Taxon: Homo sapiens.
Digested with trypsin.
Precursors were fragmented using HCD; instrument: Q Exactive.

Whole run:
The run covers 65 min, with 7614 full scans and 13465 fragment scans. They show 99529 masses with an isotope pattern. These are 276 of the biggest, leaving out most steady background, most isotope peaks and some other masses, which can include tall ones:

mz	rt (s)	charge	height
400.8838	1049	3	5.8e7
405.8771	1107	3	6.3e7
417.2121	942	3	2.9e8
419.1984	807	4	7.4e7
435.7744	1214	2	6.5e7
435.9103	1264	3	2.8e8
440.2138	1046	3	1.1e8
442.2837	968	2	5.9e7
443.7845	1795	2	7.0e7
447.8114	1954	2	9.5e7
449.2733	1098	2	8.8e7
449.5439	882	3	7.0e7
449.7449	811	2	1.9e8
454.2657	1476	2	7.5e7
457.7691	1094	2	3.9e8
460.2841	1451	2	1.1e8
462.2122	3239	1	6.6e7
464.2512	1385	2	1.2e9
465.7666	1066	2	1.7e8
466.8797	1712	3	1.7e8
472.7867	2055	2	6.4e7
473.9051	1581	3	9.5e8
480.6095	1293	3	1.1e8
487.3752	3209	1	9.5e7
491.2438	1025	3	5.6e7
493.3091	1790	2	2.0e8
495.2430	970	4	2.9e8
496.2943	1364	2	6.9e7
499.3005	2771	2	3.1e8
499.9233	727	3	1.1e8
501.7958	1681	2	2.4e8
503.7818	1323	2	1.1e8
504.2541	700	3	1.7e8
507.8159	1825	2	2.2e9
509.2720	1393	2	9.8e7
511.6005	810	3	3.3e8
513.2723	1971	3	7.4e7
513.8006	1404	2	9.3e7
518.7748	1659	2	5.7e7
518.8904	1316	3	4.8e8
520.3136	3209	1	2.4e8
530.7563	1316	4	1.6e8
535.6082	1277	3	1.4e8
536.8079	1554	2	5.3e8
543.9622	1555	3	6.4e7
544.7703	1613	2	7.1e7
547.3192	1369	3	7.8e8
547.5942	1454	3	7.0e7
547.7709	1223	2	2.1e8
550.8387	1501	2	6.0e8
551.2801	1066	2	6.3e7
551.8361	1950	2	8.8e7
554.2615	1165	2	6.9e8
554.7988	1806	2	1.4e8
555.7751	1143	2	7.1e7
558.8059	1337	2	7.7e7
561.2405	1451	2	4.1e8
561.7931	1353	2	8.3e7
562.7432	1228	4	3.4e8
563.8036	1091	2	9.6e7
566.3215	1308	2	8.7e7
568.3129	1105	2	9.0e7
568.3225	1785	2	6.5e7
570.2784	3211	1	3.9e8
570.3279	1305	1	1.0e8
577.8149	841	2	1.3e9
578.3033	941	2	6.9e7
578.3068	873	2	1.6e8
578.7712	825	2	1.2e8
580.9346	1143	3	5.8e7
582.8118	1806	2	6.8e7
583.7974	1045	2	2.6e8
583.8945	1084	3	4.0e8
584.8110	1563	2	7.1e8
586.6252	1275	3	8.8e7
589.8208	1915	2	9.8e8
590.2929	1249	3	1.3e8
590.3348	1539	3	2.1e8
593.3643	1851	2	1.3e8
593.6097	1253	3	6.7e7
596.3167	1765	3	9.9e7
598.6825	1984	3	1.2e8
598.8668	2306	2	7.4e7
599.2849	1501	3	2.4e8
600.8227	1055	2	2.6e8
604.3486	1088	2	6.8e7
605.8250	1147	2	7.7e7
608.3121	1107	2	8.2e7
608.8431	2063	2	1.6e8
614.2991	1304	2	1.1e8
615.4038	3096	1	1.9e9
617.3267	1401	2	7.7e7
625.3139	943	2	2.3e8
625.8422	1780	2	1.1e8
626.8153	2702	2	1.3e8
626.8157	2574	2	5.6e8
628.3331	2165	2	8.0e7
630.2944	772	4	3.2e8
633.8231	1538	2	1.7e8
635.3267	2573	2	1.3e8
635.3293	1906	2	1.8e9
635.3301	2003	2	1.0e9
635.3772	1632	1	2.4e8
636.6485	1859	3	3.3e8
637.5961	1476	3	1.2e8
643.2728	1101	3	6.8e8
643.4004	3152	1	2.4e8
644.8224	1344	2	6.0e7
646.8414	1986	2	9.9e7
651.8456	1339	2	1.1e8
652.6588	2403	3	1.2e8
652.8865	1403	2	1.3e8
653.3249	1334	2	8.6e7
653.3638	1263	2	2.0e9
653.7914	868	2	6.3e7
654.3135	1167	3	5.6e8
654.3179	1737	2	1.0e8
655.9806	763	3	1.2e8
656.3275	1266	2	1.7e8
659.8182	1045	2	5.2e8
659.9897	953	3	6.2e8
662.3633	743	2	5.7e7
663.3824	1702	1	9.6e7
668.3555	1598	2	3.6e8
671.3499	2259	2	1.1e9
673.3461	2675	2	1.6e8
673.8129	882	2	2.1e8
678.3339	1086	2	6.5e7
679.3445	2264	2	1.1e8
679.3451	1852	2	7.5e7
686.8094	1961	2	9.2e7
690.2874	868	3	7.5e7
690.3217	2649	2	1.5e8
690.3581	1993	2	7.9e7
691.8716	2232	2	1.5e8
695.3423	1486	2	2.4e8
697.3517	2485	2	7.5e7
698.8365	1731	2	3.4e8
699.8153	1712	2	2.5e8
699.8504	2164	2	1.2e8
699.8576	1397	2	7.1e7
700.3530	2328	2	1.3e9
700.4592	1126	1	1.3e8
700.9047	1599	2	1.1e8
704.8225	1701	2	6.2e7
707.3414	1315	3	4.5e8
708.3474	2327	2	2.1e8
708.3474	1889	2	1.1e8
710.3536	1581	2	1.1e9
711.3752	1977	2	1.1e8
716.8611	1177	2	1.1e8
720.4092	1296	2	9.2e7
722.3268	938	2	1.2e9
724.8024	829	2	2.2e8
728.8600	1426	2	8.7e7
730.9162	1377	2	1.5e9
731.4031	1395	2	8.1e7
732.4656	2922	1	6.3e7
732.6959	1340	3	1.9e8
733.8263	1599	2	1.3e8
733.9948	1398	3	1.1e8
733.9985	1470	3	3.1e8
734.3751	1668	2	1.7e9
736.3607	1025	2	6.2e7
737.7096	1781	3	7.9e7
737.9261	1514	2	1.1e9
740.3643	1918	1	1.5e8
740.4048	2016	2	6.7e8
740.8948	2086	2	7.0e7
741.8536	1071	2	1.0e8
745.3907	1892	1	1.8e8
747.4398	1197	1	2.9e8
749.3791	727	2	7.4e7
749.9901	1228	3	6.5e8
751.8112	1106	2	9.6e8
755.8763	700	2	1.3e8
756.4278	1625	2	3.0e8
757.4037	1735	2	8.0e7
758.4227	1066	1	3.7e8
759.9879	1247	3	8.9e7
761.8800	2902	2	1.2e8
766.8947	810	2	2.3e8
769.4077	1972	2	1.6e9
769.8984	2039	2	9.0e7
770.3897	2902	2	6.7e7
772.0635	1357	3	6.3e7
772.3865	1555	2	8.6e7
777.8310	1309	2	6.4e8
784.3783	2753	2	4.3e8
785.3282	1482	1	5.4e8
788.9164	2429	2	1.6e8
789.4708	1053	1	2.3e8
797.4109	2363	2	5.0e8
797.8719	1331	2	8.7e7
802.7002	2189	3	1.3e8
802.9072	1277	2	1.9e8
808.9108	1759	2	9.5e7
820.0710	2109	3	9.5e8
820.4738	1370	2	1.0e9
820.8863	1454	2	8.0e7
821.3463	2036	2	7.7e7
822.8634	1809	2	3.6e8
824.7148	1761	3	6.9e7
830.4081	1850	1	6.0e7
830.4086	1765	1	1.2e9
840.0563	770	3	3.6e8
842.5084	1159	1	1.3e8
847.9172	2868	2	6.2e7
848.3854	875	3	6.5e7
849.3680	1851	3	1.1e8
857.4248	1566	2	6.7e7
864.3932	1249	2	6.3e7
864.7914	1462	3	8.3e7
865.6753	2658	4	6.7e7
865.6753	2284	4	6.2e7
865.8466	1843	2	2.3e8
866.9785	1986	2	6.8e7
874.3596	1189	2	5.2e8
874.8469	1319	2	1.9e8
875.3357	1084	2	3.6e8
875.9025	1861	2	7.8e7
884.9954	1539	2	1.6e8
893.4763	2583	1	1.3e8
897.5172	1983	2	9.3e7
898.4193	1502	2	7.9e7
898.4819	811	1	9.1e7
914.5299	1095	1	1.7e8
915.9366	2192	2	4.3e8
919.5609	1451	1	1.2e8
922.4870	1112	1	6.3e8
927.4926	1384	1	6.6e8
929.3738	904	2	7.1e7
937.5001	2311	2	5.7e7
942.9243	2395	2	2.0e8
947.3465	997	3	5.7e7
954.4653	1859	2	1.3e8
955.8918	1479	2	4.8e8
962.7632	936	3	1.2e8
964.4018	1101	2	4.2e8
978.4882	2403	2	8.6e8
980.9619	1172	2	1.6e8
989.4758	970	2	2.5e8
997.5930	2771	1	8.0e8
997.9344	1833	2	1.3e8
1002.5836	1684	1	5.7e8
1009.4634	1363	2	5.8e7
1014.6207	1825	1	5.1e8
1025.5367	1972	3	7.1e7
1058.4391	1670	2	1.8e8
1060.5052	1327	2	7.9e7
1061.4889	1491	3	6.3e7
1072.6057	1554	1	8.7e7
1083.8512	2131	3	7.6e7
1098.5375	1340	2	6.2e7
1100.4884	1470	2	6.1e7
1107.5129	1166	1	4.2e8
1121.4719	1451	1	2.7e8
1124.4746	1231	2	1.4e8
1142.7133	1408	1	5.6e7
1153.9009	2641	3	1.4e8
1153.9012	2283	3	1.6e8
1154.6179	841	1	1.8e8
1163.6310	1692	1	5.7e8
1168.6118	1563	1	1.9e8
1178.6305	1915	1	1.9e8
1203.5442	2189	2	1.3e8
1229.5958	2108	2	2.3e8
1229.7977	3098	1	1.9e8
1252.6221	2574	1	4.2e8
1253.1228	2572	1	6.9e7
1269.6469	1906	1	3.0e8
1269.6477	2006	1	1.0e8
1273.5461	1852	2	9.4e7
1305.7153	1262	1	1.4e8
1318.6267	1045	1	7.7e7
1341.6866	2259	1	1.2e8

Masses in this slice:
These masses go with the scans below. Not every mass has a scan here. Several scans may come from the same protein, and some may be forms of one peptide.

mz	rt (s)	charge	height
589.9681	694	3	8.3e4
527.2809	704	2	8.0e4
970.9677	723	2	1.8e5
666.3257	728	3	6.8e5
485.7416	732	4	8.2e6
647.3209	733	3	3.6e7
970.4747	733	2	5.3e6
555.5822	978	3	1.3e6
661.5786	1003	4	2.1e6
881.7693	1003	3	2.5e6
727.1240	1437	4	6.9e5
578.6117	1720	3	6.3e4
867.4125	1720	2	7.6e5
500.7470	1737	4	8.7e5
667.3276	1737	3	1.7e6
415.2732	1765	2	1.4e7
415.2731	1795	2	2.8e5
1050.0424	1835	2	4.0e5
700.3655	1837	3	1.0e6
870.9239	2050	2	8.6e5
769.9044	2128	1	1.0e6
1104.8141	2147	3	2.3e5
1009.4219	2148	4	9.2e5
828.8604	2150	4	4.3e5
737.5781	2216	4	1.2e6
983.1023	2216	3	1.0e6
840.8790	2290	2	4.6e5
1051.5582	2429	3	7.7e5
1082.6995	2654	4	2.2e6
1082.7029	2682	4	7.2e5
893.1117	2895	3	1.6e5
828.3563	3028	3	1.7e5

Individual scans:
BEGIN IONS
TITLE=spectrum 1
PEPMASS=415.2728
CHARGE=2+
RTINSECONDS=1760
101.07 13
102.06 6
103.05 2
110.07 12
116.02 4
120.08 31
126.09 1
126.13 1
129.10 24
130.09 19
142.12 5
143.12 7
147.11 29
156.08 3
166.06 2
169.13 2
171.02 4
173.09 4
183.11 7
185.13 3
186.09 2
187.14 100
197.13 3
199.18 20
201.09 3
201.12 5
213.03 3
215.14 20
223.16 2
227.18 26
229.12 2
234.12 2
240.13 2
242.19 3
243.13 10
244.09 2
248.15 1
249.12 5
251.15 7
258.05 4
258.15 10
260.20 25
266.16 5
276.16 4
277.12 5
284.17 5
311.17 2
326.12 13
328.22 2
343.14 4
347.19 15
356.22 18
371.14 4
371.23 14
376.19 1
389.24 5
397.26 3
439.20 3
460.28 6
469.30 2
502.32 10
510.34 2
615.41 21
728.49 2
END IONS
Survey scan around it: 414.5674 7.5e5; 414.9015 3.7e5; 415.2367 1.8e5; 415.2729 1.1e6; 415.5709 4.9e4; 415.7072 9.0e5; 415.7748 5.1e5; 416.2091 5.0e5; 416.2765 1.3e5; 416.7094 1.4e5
Candidate peptides:
#1 ITLLELK - 0.80
Peak assignments:
187.14: a2
147.11: y1
227.18: int LL
260.20: y2
129.10: y1-H2O
615.41: y5
199.18: int LL-CO
215.14: b2
130.09: y1-NH3
356.22: int LLE
371.23: y3-H2O
243.13: int LE
502.32: y4
102.06: imm(E)
389.24: y3
242.19: y2-H2O
197.13: b2-H2O
328.22: b3
469.30: int LLEL

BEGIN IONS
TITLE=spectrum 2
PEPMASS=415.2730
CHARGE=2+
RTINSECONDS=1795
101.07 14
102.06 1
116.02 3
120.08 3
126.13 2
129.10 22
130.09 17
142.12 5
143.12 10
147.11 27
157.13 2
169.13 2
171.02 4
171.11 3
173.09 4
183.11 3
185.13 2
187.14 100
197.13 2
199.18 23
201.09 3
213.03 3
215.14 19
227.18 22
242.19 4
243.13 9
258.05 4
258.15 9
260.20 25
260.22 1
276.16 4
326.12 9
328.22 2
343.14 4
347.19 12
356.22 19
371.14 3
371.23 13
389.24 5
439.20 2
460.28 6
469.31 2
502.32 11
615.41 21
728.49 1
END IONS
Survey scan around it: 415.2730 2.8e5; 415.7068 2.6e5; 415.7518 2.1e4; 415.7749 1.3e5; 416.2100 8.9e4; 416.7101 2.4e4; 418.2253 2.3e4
Candidate peptides:
#1 ITLLELK - 0.80
Peak assignments:
187.14: a2
147.11: y1
260.20: y2
199.18: int LL-CO
129.10: y1-H2O
227.18: int LL
615.41: y5
215.14: b2
356.22: int LLE
130.09: y1-NH3
371.23: y3-H2O
502.32: y4
243.13: int LE
389.24: y3
242.19: y2-H2O
328.22: b3
197.13: b2-H2O
469.31: int LLEL
102.06: imm(E)

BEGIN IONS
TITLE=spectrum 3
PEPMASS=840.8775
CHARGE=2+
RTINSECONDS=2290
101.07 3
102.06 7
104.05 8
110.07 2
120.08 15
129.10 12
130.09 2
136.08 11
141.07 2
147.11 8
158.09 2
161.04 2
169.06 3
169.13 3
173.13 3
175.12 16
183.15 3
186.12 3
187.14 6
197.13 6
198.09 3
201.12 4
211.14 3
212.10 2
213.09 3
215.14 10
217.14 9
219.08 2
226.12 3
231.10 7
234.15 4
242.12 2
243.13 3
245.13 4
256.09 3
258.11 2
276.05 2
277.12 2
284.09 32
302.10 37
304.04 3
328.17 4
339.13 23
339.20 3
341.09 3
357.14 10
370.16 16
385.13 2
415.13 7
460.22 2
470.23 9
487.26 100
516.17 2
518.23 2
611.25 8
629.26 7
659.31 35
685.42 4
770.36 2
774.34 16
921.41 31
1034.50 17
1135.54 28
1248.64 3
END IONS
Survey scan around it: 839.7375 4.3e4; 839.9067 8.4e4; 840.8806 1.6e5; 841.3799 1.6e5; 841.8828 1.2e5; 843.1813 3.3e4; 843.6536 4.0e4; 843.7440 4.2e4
Candidate peptides:
#1 EGDMLTLFDGDGPSAR - 0.99
From: Seizure 6-like protein 2 (SEZ6L2, Q6UXD5)
Peak assignments:
487.26: y5
302.10: b3
659.31: y7
284.09: b3-H2O
921.41: y9
1135.54: y11
1034.50: y10
175.12: y1
774.34: y8
120.08: imm(F)
357.14: int DGPS
215.14: int LT
470.23: y5-NH3
217.14: int ML-CO
104.05: imm(M)
415.13: b4-H2O
102.06: a1
629.26: b6-H2O
187.14: int LT-CO
197.13: int LT-H2O
245.13: int ML
1248.64: y12
169.06: b2-H2O
242.12: int GPS
158.09: y1-NH3

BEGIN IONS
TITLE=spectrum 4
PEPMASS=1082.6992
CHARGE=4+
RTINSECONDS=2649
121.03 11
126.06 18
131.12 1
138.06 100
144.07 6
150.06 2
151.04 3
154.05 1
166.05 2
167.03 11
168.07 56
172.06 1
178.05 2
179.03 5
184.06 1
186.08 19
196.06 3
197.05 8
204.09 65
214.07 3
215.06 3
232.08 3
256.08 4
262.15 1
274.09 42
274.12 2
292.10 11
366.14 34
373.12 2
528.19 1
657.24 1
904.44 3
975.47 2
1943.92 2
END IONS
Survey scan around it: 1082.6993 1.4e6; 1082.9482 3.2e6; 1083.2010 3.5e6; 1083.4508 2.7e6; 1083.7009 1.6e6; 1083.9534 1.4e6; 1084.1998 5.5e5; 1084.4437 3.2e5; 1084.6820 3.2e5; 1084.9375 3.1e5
Candidate peptides: none found

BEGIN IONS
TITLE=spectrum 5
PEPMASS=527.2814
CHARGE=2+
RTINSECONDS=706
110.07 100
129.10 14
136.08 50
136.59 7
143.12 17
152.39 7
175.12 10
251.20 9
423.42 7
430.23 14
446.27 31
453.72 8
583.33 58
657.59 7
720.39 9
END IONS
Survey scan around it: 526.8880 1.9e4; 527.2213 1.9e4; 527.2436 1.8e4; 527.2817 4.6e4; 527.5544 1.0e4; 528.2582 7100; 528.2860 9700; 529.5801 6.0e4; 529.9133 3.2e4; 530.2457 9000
Candidate peptides:
#1 GIYHHTGLR - 0.98
From: Dipeptidyl peptidase 1 (CTSC, P53634)
Peak assignments:
110.07: imm(H)
583.33: y5
136.08: imm(Y)
446.27: y4
143.12: a2
175.12: y1
720.39: y6

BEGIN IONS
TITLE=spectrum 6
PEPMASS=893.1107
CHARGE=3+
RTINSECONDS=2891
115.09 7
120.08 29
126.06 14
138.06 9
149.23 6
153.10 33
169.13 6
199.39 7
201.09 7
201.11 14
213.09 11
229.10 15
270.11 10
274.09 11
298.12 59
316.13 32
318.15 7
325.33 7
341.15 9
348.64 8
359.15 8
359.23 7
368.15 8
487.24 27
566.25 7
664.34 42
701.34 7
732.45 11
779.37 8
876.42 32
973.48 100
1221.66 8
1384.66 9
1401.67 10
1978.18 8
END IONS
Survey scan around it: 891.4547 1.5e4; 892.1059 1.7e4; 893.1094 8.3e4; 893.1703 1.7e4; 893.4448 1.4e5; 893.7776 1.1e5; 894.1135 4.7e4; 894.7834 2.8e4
Candidate peptides:
#1 GTEAVGSTFLEAIPMSLPPDVEFNR - 0.90
Peak assignments:
973.48: y8
298.12: int PMS-H2O
664.34: y5
876.42: y7
316.13: int PMS
120.08: imm(F)
487.24: y8++
229.10: int PM
201.11: int PM-CO
213.09: int PD
270.11: b3-H2O
1401.67: y12
1384.66: y12-NH3
341.15: b4-H2O
779.37: y6
359.15: b4
201.09: int EA
701.34: y12++

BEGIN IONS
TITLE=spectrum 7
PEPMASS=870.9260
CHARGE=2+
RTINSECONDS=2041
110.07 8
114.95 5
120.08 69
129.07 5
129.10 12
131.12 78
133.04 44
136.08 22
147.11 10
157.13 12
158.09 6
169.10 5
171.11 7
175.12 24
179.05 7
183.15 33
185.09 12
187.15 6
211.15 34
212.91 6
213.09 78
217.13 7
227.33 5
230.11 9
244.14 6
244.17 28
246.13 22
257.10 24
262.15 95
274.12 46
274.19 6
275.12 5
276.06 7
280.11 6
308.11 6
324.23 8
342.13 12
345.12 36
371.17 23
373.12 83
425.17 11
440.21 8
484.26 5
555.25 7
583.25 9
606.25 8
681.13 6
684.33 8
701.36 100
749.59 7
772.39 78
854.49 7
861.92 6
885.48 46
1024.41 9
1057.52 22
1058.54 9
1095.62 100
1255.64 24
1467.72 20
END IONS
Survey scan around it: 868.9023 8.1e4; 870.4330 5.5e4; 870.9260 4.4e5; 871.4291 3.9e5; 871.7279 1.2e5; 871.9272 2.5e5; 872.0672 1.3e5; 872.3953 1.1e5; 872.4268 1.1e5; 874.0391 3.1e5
Candidate peptides:
#1 LC[+57.0215]PDC[+57.0215]PLLAPLNDSR - 0.99
Peak assignments:
701.36: y6
1095.62: y10
262.15: y2
373.12: int C[+57.0215]PD
213.09: int PD
772.39: y7
885.48: y8
274.12: b2
133.04: imm(C(cam))
211.15: int PL
183.15: int PL-CO
1255.64: y11
175.12: y1
371.17: b3
246.13: a2
1467.72: y13
185.09: int PD-CO
583.25: int PDC[+57.0215]PL
324.23: int PLL
440.21: int PLND
684.33: y6-NH3
276.06: int DC[+57.0215]
158.09: y1-NH3
861.92: parent-H2O++
244.14: y2-H2O
169.10: int AP

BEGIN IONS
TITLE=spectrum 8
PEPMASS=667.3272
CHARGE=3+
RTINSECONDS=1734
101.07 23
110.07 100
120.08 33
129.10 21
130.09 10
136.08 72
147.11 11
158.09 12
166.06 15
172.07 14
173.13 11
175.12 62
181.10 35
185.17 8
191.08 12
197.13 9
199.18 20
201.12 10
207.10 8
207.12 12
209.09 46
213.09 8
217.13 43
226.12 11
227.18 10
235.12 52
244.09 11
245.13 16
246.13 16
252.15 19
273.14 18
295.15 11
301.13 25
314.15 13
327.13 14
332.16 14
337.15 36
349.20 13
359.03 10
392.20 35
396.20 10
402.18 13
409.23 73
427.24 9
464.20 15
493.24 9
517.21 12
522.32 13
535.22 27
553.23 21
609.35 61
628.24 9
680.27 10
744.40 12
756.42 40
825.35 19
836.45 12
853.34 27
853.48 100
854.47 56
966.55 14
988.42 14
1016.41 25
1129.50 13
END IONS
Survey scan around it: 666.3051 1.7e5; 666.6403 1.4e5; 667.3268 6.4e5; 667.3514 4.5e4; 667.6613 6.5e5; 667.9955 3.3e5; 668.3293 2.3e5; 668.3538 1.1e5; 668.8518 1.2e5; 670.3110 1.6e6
Candidate peptides:
#1 EPQDTYHYLPFSLPHR - 0.90
From: Clusterin (CLU, P10909)
Peak assignments:
110.07: imm(H)
409.23: y3
136.08: imm(Y)
175.12: y1
609.35: y5
235.12: int PH
209.09: b2-H2O
217.13: int PF-CO
756.42: y6
337.15: b3-H2O
392.20: y3-NH3
120.08: imm(F)
853.34: b7-H2O
301.13: int YH
1016.41: b8-H2O
101.07: imm(Q)
553.23: b5-H2O
273.14: int YH-CO
245.13: int PF
464.20: int YHY
966.55: y8
332.16: int PFS
1129.50: b9-H2O
522.32: y4
314.15: int PFS-H2O
402.18: int TYH
207.12: int PH-CO
517.21: int DTYH
836.45: y7-NH3
158.09: y1-NH3
226.12: int PQ
173.13: int SL-CO
244.09: int QD
295.15: y2-NH3
201.12: int SL
427.24: y7++

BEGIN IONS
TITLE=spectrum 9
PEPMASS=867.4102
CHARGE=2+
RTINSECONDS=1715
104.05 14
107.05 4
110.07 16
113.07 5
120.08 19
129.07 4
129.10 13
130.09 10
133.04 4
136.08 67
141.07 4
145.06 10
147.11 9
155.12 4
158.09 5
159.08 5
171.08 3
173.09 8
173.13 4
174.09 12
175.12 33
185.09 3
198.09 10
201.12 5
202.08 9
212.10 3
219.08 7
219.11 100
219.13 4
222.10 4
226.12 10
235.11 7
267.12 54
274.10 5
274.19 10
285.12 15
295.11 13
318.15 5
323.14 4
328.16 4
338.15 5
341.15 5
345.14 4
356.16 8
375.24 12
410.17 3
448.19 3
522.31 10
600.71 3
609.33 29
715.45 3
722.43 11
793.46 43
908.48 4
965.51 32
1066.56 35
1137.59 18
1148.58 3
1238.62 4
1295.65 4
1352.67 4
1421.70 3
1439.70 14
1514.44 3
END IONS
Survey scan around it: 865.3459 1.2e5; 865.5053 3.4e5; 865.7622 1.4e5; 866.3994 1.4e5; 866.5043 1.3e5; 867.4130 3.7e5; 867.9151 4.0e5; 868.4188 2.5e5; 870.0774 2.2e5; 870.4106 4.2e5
Candidate peptides:
#1 YMSGGTATGDAISFTVR - 0.99
From: Cochlin (COCH, O43405)
Peak assignments:
136.08: imm(Y)
267.12: a2
793.46: y7
1066.56: y10
175.12: y1
965.51: y9
609.33: y5
120.08: imm(F)
1137.59: y11
1439.70: y15
104.05: imm(M)
295.11: b2
375.24: y3
722.43: y6
145.06: int SG
274.19: y2
522.31: y4
202.08: int SGG
173.09: int TA
235.11: int SF
219.08: int MS
159.08: int GT
158.09: y1-NH3
201.12: int IS
274.10: int TGD
1238.62: y12
908.48: y8
1295.65: y13
141.07: int GT-H2O
1352.67: y14
173.13: int IS-CO
1421.70: y15-H2O

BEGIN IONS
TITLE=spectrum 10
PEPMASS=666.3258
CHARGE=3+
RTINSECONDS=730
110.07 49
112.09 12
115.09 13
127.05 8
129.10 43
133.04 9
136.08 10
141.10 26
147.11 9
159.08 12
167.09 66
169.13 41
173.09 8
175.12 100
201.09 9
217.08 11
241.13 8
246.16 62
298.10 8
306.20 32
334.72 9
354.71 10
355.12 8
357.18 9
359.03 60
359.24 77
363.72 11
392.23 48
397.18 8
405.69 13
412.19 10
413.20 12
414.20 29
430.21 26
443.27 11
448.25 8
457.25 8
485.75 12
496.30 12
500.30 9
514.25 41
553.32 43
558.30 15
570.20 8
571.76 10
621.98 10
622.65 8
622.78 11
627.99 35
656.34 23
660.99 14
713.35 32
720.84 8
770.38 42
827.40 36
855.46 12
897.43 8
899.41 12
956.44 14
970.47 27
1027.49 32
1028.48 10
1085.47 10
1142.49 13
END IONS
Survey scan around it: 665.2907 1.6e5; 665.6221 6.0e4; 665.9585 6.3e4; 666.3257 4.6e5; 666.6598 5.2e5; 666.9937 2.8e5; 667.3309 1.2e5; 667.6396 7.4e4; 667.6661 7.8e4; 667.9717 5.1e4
Candidate peptides:
#1 DGTRKPVTDAENC[+57.0215]H[+57.0215]LAR - 0.75
Peak assignments:
175.12: y1
359.24: y3
246.16: y2
110.07: imm(H)
553.32: y4
827.40: y6
627.99: y16+++
713.35: y5
414.20: y6++
430.21: b4
558.30: b5
956.44: y7
1142.49: y9
405.69: y6-NH3++
855.46: b8
112.09: imm(R-NH3)
159.08: int GT
485.75: b9++
413.20: int PVTD
217.08: int TD
443.27: int GTRK
412.19: b4-H2O
571.76: y9++
133.04: imm(C(cam))
357.18: y5++
201.09: int AE
173.09: int AE-CO
355.12: int C[+57.0215]H[+57.0215]

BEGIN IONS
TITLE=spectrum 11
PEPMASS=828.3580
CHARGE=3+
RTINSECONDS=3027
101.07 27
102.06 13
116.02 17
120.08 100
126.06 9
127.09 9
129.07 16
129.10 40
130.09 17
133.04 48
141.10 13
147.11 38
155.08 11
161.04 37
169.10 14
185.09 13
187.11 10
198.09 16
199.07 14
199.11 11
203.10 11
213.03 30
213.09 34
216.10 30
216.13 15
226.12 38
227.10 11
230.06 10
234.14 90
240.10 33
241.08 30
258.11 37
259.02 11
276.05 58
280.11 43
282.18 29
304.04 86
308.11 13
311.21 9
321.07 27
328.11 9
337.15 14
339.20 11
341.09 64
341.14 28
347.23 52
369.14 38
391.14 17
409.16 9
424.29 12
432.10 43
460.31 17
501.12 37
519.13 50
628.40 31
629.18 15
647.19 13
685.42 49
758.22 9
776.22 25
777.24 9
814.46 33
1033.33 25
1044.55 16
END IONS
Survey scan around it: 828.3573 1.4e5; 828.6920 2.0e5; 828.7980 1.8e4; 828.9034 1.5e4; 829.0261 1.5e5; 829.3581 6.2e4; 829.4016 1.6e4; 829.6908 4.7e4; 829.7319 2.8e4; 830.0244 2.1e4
Candidate peptides: unassigned

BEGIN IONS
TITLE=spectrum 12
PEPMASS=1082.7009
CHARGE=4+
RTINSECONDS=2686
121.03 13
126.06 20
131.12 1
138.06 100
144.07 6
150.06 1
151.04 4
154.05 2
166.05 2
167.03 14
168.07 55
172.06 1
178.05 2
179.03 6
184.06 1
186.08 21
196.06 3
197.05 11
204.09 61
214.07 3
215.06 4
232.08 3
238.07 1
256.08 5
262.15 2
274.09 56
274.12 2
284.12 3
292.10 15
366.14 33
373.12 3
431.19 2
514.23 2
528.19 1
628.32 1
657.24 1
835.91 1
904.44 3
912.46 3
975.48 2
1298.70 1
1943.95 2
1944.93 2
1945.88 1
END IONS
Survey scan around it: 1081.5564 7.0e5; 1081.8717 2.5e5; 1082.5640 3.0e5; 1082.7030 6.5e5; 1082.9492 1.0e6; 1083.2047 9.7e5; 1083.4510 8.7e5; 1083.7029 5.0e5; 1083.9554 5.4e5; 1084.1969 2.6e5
Candidate peptides: unknown

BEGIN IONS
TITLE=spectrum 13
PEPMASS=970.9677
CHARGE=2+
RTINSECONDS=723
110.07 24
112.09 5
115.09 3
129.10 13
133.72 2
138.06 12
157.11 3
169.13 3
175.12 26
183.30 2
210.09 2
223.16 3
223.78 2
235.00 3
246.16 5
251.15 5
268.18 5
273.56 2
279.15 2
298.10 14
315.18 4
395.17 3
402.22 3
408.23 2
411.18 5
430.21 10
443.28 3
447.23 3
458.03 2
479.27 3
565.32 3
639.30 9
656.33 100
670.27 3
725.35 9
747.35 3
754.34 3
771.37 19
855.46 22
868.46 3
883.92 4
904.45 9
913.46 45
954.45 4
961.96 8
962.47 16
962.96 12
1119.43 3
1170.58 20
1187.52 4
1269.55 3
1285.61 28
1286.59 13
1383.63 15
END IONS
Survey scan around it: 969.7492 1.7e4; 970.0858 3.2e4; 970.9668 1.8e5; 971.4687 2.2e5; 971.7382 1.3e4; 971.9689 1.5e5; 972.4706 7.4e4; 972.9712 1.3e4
Candidate peptides:
#1 DGTRKPVTDAEN[+0.9840]C[+57.0215]HLAR - 0.99
Peak assignments:
656.33: y5
913.46: y16++
1285.61: b12
175.12: y1
110.07: imm(H)
1170.58: b11
771.37: y6
962.47: parent-NH3++
1383.63: y12
298.10: int C[+57.0215]H
1286.59: y11
430.21: b4
904.45: y16-H2O++
639.30: y5-NH3
961.96: parent-H2O++
112.09: imm(R-NH3)
246.16: y2
251.15: int HL
883.92: b16++
315.18: int GTR
1187.52: y10
1269.55: y11-NH3
754.34: y6-NH3
479.27: y4-NH3
443.28: int GTRK
157.11: y1-H2O
223.16: int HL-CO

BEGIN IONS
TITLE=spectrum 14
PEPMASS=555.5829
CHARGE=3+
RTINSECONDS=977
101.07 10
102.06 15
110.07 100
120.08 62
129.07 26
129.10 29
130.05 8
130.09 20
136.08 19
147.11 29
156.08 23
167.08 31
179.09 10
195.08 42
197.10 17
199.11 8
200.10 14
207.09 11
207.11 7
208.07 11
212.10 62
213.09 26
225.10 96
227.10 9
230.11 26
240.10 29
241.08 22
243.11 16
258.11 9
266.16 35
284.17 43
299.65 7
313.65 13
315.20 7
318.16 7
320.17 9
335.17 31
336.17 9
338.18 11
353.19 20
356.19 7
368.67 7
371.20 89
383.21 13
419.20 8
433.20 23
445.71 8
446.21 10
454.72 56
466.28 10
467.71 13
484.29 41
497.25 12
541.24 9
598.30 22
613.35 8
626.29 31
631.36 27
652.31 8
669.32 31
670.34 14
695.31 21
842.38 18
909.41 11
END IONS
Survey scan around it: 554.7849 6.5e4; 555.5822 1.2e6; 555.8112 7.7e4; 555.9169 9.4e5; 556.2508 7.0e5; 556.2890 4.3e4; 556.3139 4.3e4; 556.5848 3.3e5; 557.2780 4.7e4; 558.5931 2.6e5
Candidate peptides:
#1 QESVQLEENC[+57.0215]LC[+57.0215]R - 0.45
#2 SHLKSESSDESDTNK isolated at M+1 - 0.15
Different peptides fit this precursor.
From: Protein Wnt-6 (WNT6, Q9Y6F9), if the peptide is right
Peak assignments for the leading candidate:
240.10: b2-H2O
230.11: a2
241.08: b2-NH3
695.31: y11-H2O++
102.06: imm(E)
101.07: a1
258.11: b2

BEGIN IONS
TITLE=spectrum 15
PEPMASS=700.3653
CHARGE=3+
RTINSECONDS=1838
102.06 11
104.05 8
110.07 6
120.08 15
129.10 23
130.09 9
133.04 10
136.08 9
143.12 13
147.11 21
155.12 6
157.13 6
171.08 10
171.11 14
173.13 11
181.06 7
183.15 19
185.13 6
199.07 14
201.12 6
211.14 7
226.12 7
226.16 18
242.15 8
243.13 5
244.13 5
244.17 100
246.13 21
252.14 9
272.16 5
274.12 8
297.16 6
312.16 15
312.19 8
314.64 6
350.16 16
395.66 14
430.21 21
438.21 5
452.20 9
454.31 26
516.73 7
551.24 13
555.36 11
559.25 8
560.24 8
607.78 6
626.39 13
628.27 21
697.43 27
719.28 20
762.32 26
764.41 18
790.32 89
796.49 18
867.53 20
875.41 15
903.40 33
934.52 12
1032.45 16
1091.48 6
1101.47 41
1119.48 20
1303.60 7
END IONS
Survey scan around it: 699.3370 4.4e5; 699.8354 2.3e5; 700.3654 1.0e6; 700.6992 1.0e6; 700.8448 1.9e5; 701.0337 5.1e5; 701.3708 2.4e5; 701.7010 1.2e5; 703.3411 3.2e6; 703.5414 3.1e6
Candidate peptides:
#1 RGTDEC[+57.0215]AIESIAVAATPIPK - 0.99
From: Dipeptidyl peptidase 1 (CTSC, P53634)
Peak assignments:
244.17: y2
790.32: b7
1101.47: b10-H2O
903.40: b8
697.43: y7
762.32: a7
454.31: y4
129.10: y1-H2O
147.11: y1
430.21: b4
1119.48: b10
867.53: y9
719.28: b6
183.15: int PI-CO
226.16: y2-H2O
796.49: y8
1032.45: b9
875.41: a8
171.11: int AV
395.66: b7++
626.39: y6
551.24: b10-H2O++
143.12: int AV-CO
102.06: imm(E)
555.36: y5
173.13: int SI-CO
133.04: imm(C(cam))
130.09: y1-NH3
452.20: b8++
242.15: int AVA
312.19: int TPI
560.24: b10++
559.25: b5
211.14: int PI
516.73: b9++
1303.60: b12
226.12: int AAT-H2O
201.12: int SI
157.13: int AI-CO
1091.48: a10
607.78: b11-H2O++
185.13: int AI
243.13: int IE
244.13: int AAT
272.16: int SIA

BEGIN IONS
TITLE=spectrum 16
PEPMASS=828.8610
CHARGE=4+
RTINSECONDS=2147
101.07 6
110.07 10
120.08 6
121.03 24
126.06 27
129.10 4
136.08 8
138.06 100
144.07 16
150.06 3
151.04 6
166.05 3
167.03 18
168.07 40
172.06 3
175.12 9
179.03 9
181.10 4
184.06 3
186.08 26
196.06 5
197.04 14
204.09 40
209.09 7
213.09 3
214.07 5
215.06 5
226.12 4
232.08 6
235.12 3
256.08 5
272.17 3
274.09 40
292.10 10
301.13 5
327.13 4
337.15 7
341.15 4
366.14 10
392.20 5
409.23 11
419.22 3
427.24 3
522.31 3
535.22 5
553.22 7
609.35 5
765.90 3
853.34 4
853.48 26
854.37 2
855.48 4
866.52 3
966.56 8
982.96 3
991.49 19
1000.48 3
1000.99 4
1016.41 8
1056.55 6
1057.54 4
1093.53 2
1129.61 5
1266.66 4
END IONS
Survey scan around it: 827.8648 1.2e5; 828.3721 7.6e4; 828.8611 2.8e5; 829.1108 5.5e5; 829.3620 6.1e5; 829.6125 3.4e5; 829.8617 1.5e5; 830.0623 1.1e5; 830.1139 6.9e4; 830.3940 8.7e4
Candidate peptides:
#1 EPQDTYHYLPFSLPHR with O-linked sugar of composition HexNAc2Hex2NeuAc2 (+1312.455 Da) (unlocalised) - 0.90
From: Clusterin (CLU, P10909)
Peak assignments:
138.06: HexNAc fragment oxonium
168.07: HexNAc-2H2O oxonium
274.09: NeuAc-H2O oxonium
204.09: HexNAc oxonium
186.08: HexNAc-H2O oxonium
853.48: y7
144.07: HexNAc fragment oxonium
409.23: y3
366.14: HexHexNAc oxonium
110.07: imm(H)
292.10: NeuAc oxonium
175.12: y1
1016.41: b8-H2O
136.08: imm(Y)
966.56: y8
337.15: b3-H2O
209.09: b2-H2O
553.22: b5-H2O
101.07: imm(Q)
120.08: imm(F)
1129.61: y9
392.20: y3-NH3
609.35: y5
301.13: int YH
853.34: b7-H2O
1266.66: y10
226.12: int PQ
341.15: int PQD
1000.99: Y0++ isotope
765.90: y12++
427.24: y7++
235.12: int PH
1000.48: Y0++
522.31: y4

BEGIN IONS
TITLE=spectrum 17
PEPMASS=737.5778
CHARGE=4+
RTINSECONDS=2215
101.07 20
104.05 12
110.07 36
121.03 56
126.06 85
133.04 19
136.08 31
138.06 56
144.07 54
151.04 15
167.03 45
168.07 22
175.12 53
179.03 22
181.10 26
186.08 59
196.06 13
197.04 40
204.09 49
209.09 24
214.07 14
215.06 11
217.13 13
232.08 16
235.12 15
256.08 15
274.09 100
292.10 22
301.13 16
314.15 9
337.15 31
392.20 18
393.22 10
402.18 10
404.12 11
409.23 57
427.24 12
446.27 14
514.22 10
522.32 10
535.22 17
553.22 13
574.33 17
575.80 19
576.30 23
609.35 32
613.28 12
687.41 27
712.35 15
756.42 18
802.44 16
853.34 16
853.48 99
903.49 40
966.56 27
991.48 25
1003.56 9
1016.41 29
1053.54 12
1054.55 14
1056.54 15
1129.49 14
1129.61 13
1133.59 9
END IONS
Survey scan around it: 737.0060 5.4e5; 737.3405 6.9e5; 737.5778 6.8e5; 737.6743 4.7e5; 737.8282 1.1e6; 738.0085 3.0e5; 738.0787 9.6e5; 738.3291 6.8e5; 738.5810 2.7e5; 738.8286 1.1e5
Candidate peptides: none found

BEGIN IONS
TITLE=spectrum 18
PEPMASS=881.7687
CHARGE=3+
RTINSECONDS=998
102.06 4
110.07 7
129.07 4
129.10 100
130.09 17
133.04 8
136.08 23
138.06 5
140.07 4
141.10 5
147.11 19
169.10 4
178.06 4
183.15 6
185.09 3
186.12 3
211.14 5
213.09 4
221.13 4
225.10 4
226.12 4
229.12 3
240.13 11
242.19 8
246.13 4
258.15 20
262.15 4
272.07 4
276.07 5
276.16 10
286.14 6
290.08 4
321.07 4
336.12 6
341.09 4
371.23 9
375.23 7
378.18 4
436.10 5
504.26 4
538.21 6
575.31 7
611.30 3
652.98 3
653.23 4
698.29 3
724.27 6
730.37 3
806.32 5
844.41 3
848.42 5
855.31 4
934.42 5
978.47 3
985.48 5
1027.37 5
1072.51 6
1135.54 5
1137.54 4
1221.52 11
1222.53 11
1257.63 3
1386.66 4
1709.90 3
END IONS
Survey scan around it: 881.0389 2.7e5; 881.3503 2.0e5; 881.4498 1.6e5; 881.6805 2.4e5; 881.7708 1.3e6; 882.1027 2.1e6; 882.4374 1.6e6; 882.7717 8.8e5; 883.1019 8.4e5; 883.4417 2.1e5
Candidate peptides:
#1 LKEC[+57.0215]C[+57.0215]DKPLLEK[+57.0215]SHC[+57.0215]IAEVEK - 0.75
Peak assignments:
129.10: y1-H2O
258.15: y2-H2O
147.11: y1
130.09: y1-NH3
276.16: y2
371.23: b3
242.19: b2
133.04: imm(C(cam))
110.07: imm(H)
375.23: y3
575.31: y5
1072.51: y9
806.32: b6
985.48: y8
436.10: int C[+57.0215]C[+57.0215]D
934.42: b7
848.42: y7
102.06: imm(E)
504.26: y4
1709.90: y14
1257.63: b10
978.47: b15++

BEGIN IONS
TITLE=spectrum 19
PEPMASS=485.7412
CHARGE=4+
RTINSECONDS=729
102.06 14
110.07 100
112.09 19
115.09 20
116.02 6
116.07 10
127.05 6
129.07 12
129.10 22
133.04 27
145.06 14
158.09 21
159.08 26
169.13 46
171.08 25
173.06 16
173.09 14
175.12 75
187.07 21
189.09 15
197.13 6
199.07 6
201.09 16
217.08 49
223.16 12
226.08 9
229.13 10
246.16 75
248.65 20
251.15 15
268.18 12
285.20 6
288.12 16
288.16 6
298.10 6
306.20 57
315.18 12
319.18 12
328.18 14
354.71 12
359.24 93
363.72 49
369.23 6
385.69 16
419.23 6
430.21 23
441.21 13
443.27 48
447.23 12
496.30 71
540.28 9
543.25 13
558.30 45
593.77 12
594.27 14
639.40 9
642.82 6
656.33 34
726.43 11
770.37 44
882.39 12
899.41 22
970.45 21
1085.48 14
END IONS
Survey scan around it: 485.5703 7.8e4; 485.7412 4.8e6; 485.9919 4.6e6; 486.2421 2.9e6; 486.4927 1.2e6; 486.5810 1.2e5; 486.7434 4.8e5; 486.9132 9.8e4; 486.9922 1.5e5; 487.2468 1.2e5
Against scan 13, the neutral mass is about 0.99 Da lighter. Recurring here: scan 13's b4, y1, y2 and y5. Shifted by that mass: scan 13's y6 to 770.37.
Candidate peptides:
#1 DGTRKPVTDAENC[+57.0215]HLAR - 0.99
Peak assignments:
110.07: imm(H)
359.24: y3
175.12: y1
246.16: y2
496.30: y4
217.08: int TD
443.27: int GTRK
169.13: int PV-CO
558.30: b5
770.37: y6
656.33: y5
133.04: imm(C(cam))
159.08: int GT
430.21: b4
899.41: y7
187.07: int DA
158.09: y1-NH3
970.45: y8
248.65: y4++
112.09: imm(R-NH3)
385.69: y6++
173.06: b2
288.12: int TDA
201.09: int AE
251.15: int HL
189.09: int TD-CO
102.06: imm(E)
1085.48: y9
594.27: y10++ isotope
328.18: b6++
173.09: int AE-CO
145.06: a2
441.21: y7-H2O++
543.25: y9++
319.18: b6-H2O++
593.77: y10++
315.18: int GTR
223.16: int HL-CO
882.39: y7-NH3
229.13: y2-NH3
540.28: b5-H2O
298.10: int C[+57.0215]H
285.20: int RK
197.13: int PV
419.23: b8-H2O++
199.07: int TD-H2O
642.82: b12++

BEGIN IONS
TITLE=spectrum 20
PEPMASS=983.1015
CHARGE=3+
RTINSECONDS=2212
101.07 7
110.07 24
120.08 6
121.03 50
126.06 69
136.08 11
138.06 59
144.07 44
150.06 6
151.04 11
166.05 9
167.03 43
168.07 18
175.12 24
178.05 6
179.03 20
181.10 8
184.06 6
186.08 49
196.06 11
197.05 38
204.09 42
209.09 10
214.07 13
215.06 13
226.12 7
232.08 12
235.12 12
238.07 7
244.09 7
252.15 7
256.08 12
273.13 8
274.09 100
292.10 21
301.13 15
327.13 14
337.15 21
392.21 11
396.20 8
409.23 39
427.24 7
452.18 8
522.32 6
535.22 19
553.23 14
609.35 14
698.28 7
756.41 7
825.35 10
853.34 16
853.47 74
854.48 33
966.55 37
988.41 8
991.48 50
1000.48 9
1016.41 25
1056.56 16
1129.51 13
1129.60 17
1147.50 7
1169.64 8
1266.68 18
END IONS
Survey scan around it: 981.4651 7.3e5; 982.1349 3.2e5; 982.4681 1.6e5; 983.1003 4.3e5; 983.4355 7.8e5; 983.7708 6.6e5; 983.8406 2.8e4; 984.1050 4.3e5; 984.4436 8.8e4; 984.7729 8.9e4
Candidate peptides:
#1 EPQDTYHYLPFSLPHR and O-linked sugar of composition HexNAc1Hex1NeuAc2 (+947.323 Da), position not fixed by the fragments - 0.90
From: Clusterin (CLU, P10909)
Peak assignments:
274.09: NeuAc-H2O oxonium
853.47: y7
138.06: HexNAc fragment oxonium
186.08: HexNAc-H2O oxonium
144.07: HexNAc fragment oxonium
204.09: HexNAc oxonium
409.23: y3
966.55: y8
1016.41: b8-H2O
175.12: y1
110.07: imm(H)
337.15: b3-H2O
292.10: NeuAc oxonium
1266.68: y10
168.07: HexNAc-2H2O oxonium
853.34: b7-H2O
301.13: int YH
553.23: b5-H2O
609.35: y5
1129.51: b9-H2O
235.12: int PH
392.21: y3-NH3
136.08: imm(Y)
209.09: b2-H2O
1000.48: Y0++
452.18: b4-H2O
273.13: int YH-CO
226.12: int PQ
427.24: y7++
1147.50: b9
756.41: y6
101.07: imm(Q)
244.09: int QD
120.08: imm(F)
522.32: y4

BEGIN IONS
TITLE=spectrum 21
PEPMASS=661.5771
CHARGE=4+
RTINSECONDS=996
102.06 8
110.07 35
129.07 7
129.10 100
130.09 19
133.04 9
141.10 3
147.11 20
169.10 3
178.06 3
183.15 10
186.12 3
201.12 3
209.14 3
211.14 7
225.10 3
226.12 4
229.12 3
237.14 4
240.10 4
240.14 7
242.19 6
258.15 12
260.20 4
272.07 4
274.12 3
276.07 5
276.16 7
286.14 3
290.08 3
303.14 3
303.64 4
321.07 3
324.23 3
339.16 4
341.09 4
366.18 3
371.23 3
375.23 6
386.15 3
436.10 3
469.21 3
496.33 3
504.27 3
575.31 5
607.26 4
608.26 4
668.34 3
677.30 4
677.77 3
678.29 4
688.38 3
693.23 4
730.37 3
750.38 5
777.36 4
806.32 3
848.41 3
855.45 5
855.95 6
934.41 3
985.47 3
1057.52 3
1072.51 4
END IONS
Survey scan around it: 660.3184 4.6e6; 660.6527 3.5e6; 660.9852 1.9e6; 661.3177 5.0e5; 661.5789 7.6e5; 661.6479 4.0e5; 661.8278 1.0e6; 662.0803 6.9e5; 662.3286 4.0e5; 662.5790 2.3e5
Candidate peptides:
#1 LKEC[+57.0215]C[+57.0215]DKPLLEK[+57.0215]SHC[+57.0215]IAEVEK - 0.70
Peak assignments:
129.10: y1-H2O
110.07: imm(H)
147.11: y1
130.09: y1-NH3
258.15: y2-H2O
133.04: imm(C(cam))
102.06: imm(E)
276.16: y2
855.95: y14++ isotope
242.19: b2
375.23: y3
855.45: y14++
750.38: y12++
575.31: y5
1072.51: y9
848.41: y7
806.32: b6
436.10: int C[+57.0215]C[+57.0215]D
934.41: b7
688.38: y6
371.23: b3
504.27: y4
985.47: y8
324.23: int PLL

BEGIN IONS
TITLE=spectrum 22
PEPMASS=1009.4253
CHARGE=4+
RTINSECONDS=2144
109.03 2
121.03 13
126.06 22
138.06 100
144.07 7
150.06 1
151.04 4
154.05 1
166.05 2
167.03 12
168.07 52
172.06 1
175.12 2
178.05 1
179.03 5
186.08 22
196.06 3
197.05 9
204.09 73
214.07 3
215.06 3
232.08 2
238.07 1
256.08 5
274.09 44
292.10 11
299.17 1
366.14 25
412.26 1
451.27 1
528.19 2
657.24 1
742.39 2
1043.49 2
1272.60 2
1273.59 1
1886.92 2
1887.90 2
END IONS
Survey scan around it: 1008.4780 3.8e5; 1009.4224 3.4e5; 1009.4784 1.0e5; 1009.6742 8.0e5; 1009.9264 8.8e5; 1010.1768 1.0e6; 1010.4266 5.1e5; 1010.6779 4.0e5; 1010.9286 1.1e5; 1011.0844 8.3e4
Candidate peptides: none found

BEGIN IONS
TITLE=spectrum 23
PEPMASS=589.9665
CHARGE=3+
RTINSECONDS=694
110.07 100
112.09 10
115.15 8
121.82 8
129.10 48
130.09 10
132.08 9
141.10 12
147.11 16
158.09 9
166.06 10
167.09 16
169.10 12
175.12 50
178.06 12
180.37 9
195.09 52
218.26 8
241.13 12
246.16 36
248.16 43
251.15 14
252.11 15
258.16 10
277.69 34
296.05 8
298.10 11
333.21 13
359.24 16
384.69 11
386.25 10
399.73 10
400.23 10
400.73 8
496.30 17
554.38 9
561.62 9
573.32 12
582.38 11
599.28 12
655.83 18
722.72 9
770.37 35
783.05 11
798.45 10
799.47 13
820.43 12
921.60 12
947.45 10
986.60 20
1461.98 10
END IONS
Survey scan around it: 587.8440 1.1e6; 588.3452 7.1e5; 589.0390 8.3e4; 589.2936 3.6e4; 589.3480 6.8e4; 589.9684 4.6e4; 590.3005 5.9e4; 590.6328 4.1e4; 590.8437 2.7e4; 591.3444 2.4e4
Relative to scan 19, the neutral mass is about 172.06 Da lighter. Shared peaks include scan 19's y1, y2, y3, y4 and y6. Moved by the same mass: that scan's b5 to 386.25 (b3 here).
Candidate peptides:
#1 TRKPVTDAENC[+57.0215]HLAR - 0.99
Peak assignments:
110.07: imm(H)
175.12: y1
246.16: y2
770.37: y6
496.30: y4
359.24: y3
333.21: b6-H2O++
241.13: b2-NH3
582.38: b5
258.16: b2
399.73: b7++
400.23: b7++ isotope
112.09: imm(R-NH3)
386.25: b3
798.45: b7
158.09: y1-NH3
554.38: a5

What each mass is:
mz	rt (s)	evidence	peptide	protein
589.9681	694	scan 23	TRKPVTDAENC[+57.0215]HLAR	-
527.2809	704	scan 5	GIYHHTGLR	CTSC
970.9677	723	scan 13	DGTRKPVTDAEN[+0.9840]C[+57.0215]HLAR	-
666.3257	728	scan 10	DGTRKPVTDAENC[+57.0215]H[+57.0215]LAR (uncertain)	-
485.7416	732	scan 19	DGTRKPVTDAENC[+57.0215]HLAR	-
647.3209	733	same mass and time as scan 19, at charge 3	DGTRKPVTDAENC[+57.0215]HLAR	-
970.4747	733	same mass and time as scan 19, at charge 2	DGTRKPVTDAENC[+57.0215]HLAR	-
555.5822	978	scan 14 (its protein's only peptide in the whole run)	QESVQLEENC[+57.0215]LC[+57.0215]R (only a guess)	WNT6, if the peptide is right (rests on one peptide)
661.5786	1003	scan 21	LKEC[+57.0215]C[+57.0215]DKPLLEK[+57.0215]SHC[+57.0215]IAEVEK (uncertain)	-
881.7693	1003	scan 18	LKEC[+57.0215]C[+57.0215]DKPLLEK[+57.0215]SHC[+57.0215]IAEVEK (uncertain)	-
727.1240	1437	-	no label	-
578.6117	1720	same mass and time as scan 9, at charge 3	YMSGGTATGDAISFTVR	COCH
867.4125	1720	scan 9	YMSGGTATGDAISFTVR	COCH
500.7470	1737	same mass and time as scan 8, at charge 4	EPQDTYHYLPFSLPHR	CLU
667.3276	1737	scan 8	EPQDTYHYLPFSLPHR	CLU
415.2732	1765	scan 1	ITLLELK (uncertain)	-
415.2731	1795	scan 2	ITLLELK (uncertain)	-
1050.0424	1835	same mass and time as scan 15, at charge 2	RGTDEC[+57.0215]AIESIAVAATPIPK	CTSC
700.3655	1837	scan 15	RGTDEC[+57.0215]AIESIAVAATPIPK	CTSC
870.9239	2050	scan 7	LC[+57.0215]PDC[+57.0215]PLLAPLNDSR	-
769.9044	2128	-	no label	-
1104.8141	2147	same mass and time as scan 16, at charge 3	EPQDTYHYLPFSLPHR plus O-linked sugar of composition HexNAc2Hex2NeuAc2 (+1312.455 Da), site not determined	CLU
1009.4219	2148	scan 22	no label	-
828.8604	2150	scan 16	EPQDTYHYLPFSLPHR with O-linked sugar of composition HexNAc2Hex2NeuAc2 (+1312.455 Da) (unlocalised)	CLU
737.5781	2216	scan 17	no label	-
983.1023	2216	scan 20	EPQDTYHYLPFSLPHR and O-linked sugar of composition HexNAc1Hex1NeuAc2 (+947.323 Da), position not fixed by the fragments	CLU
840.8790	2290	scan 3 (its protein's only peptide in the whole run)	EGDMLTLFDGDGPSAR	SEZ6L2 (rests on one peptide)
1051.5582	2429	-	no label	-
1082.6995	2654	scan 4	no label	-
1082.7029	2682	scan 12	no label	-
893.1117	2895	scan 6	GTEAVGSTFLEAIPMSLPPDVEFNR	-
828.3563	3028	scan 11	no label	-

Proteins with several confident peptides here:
- Scans 5 and 15: 2 peptides of Dipeptidyl peptidase 1 (CTSC, P53634). These scans cover residues 386-394 and 443-462 of its 463 residues.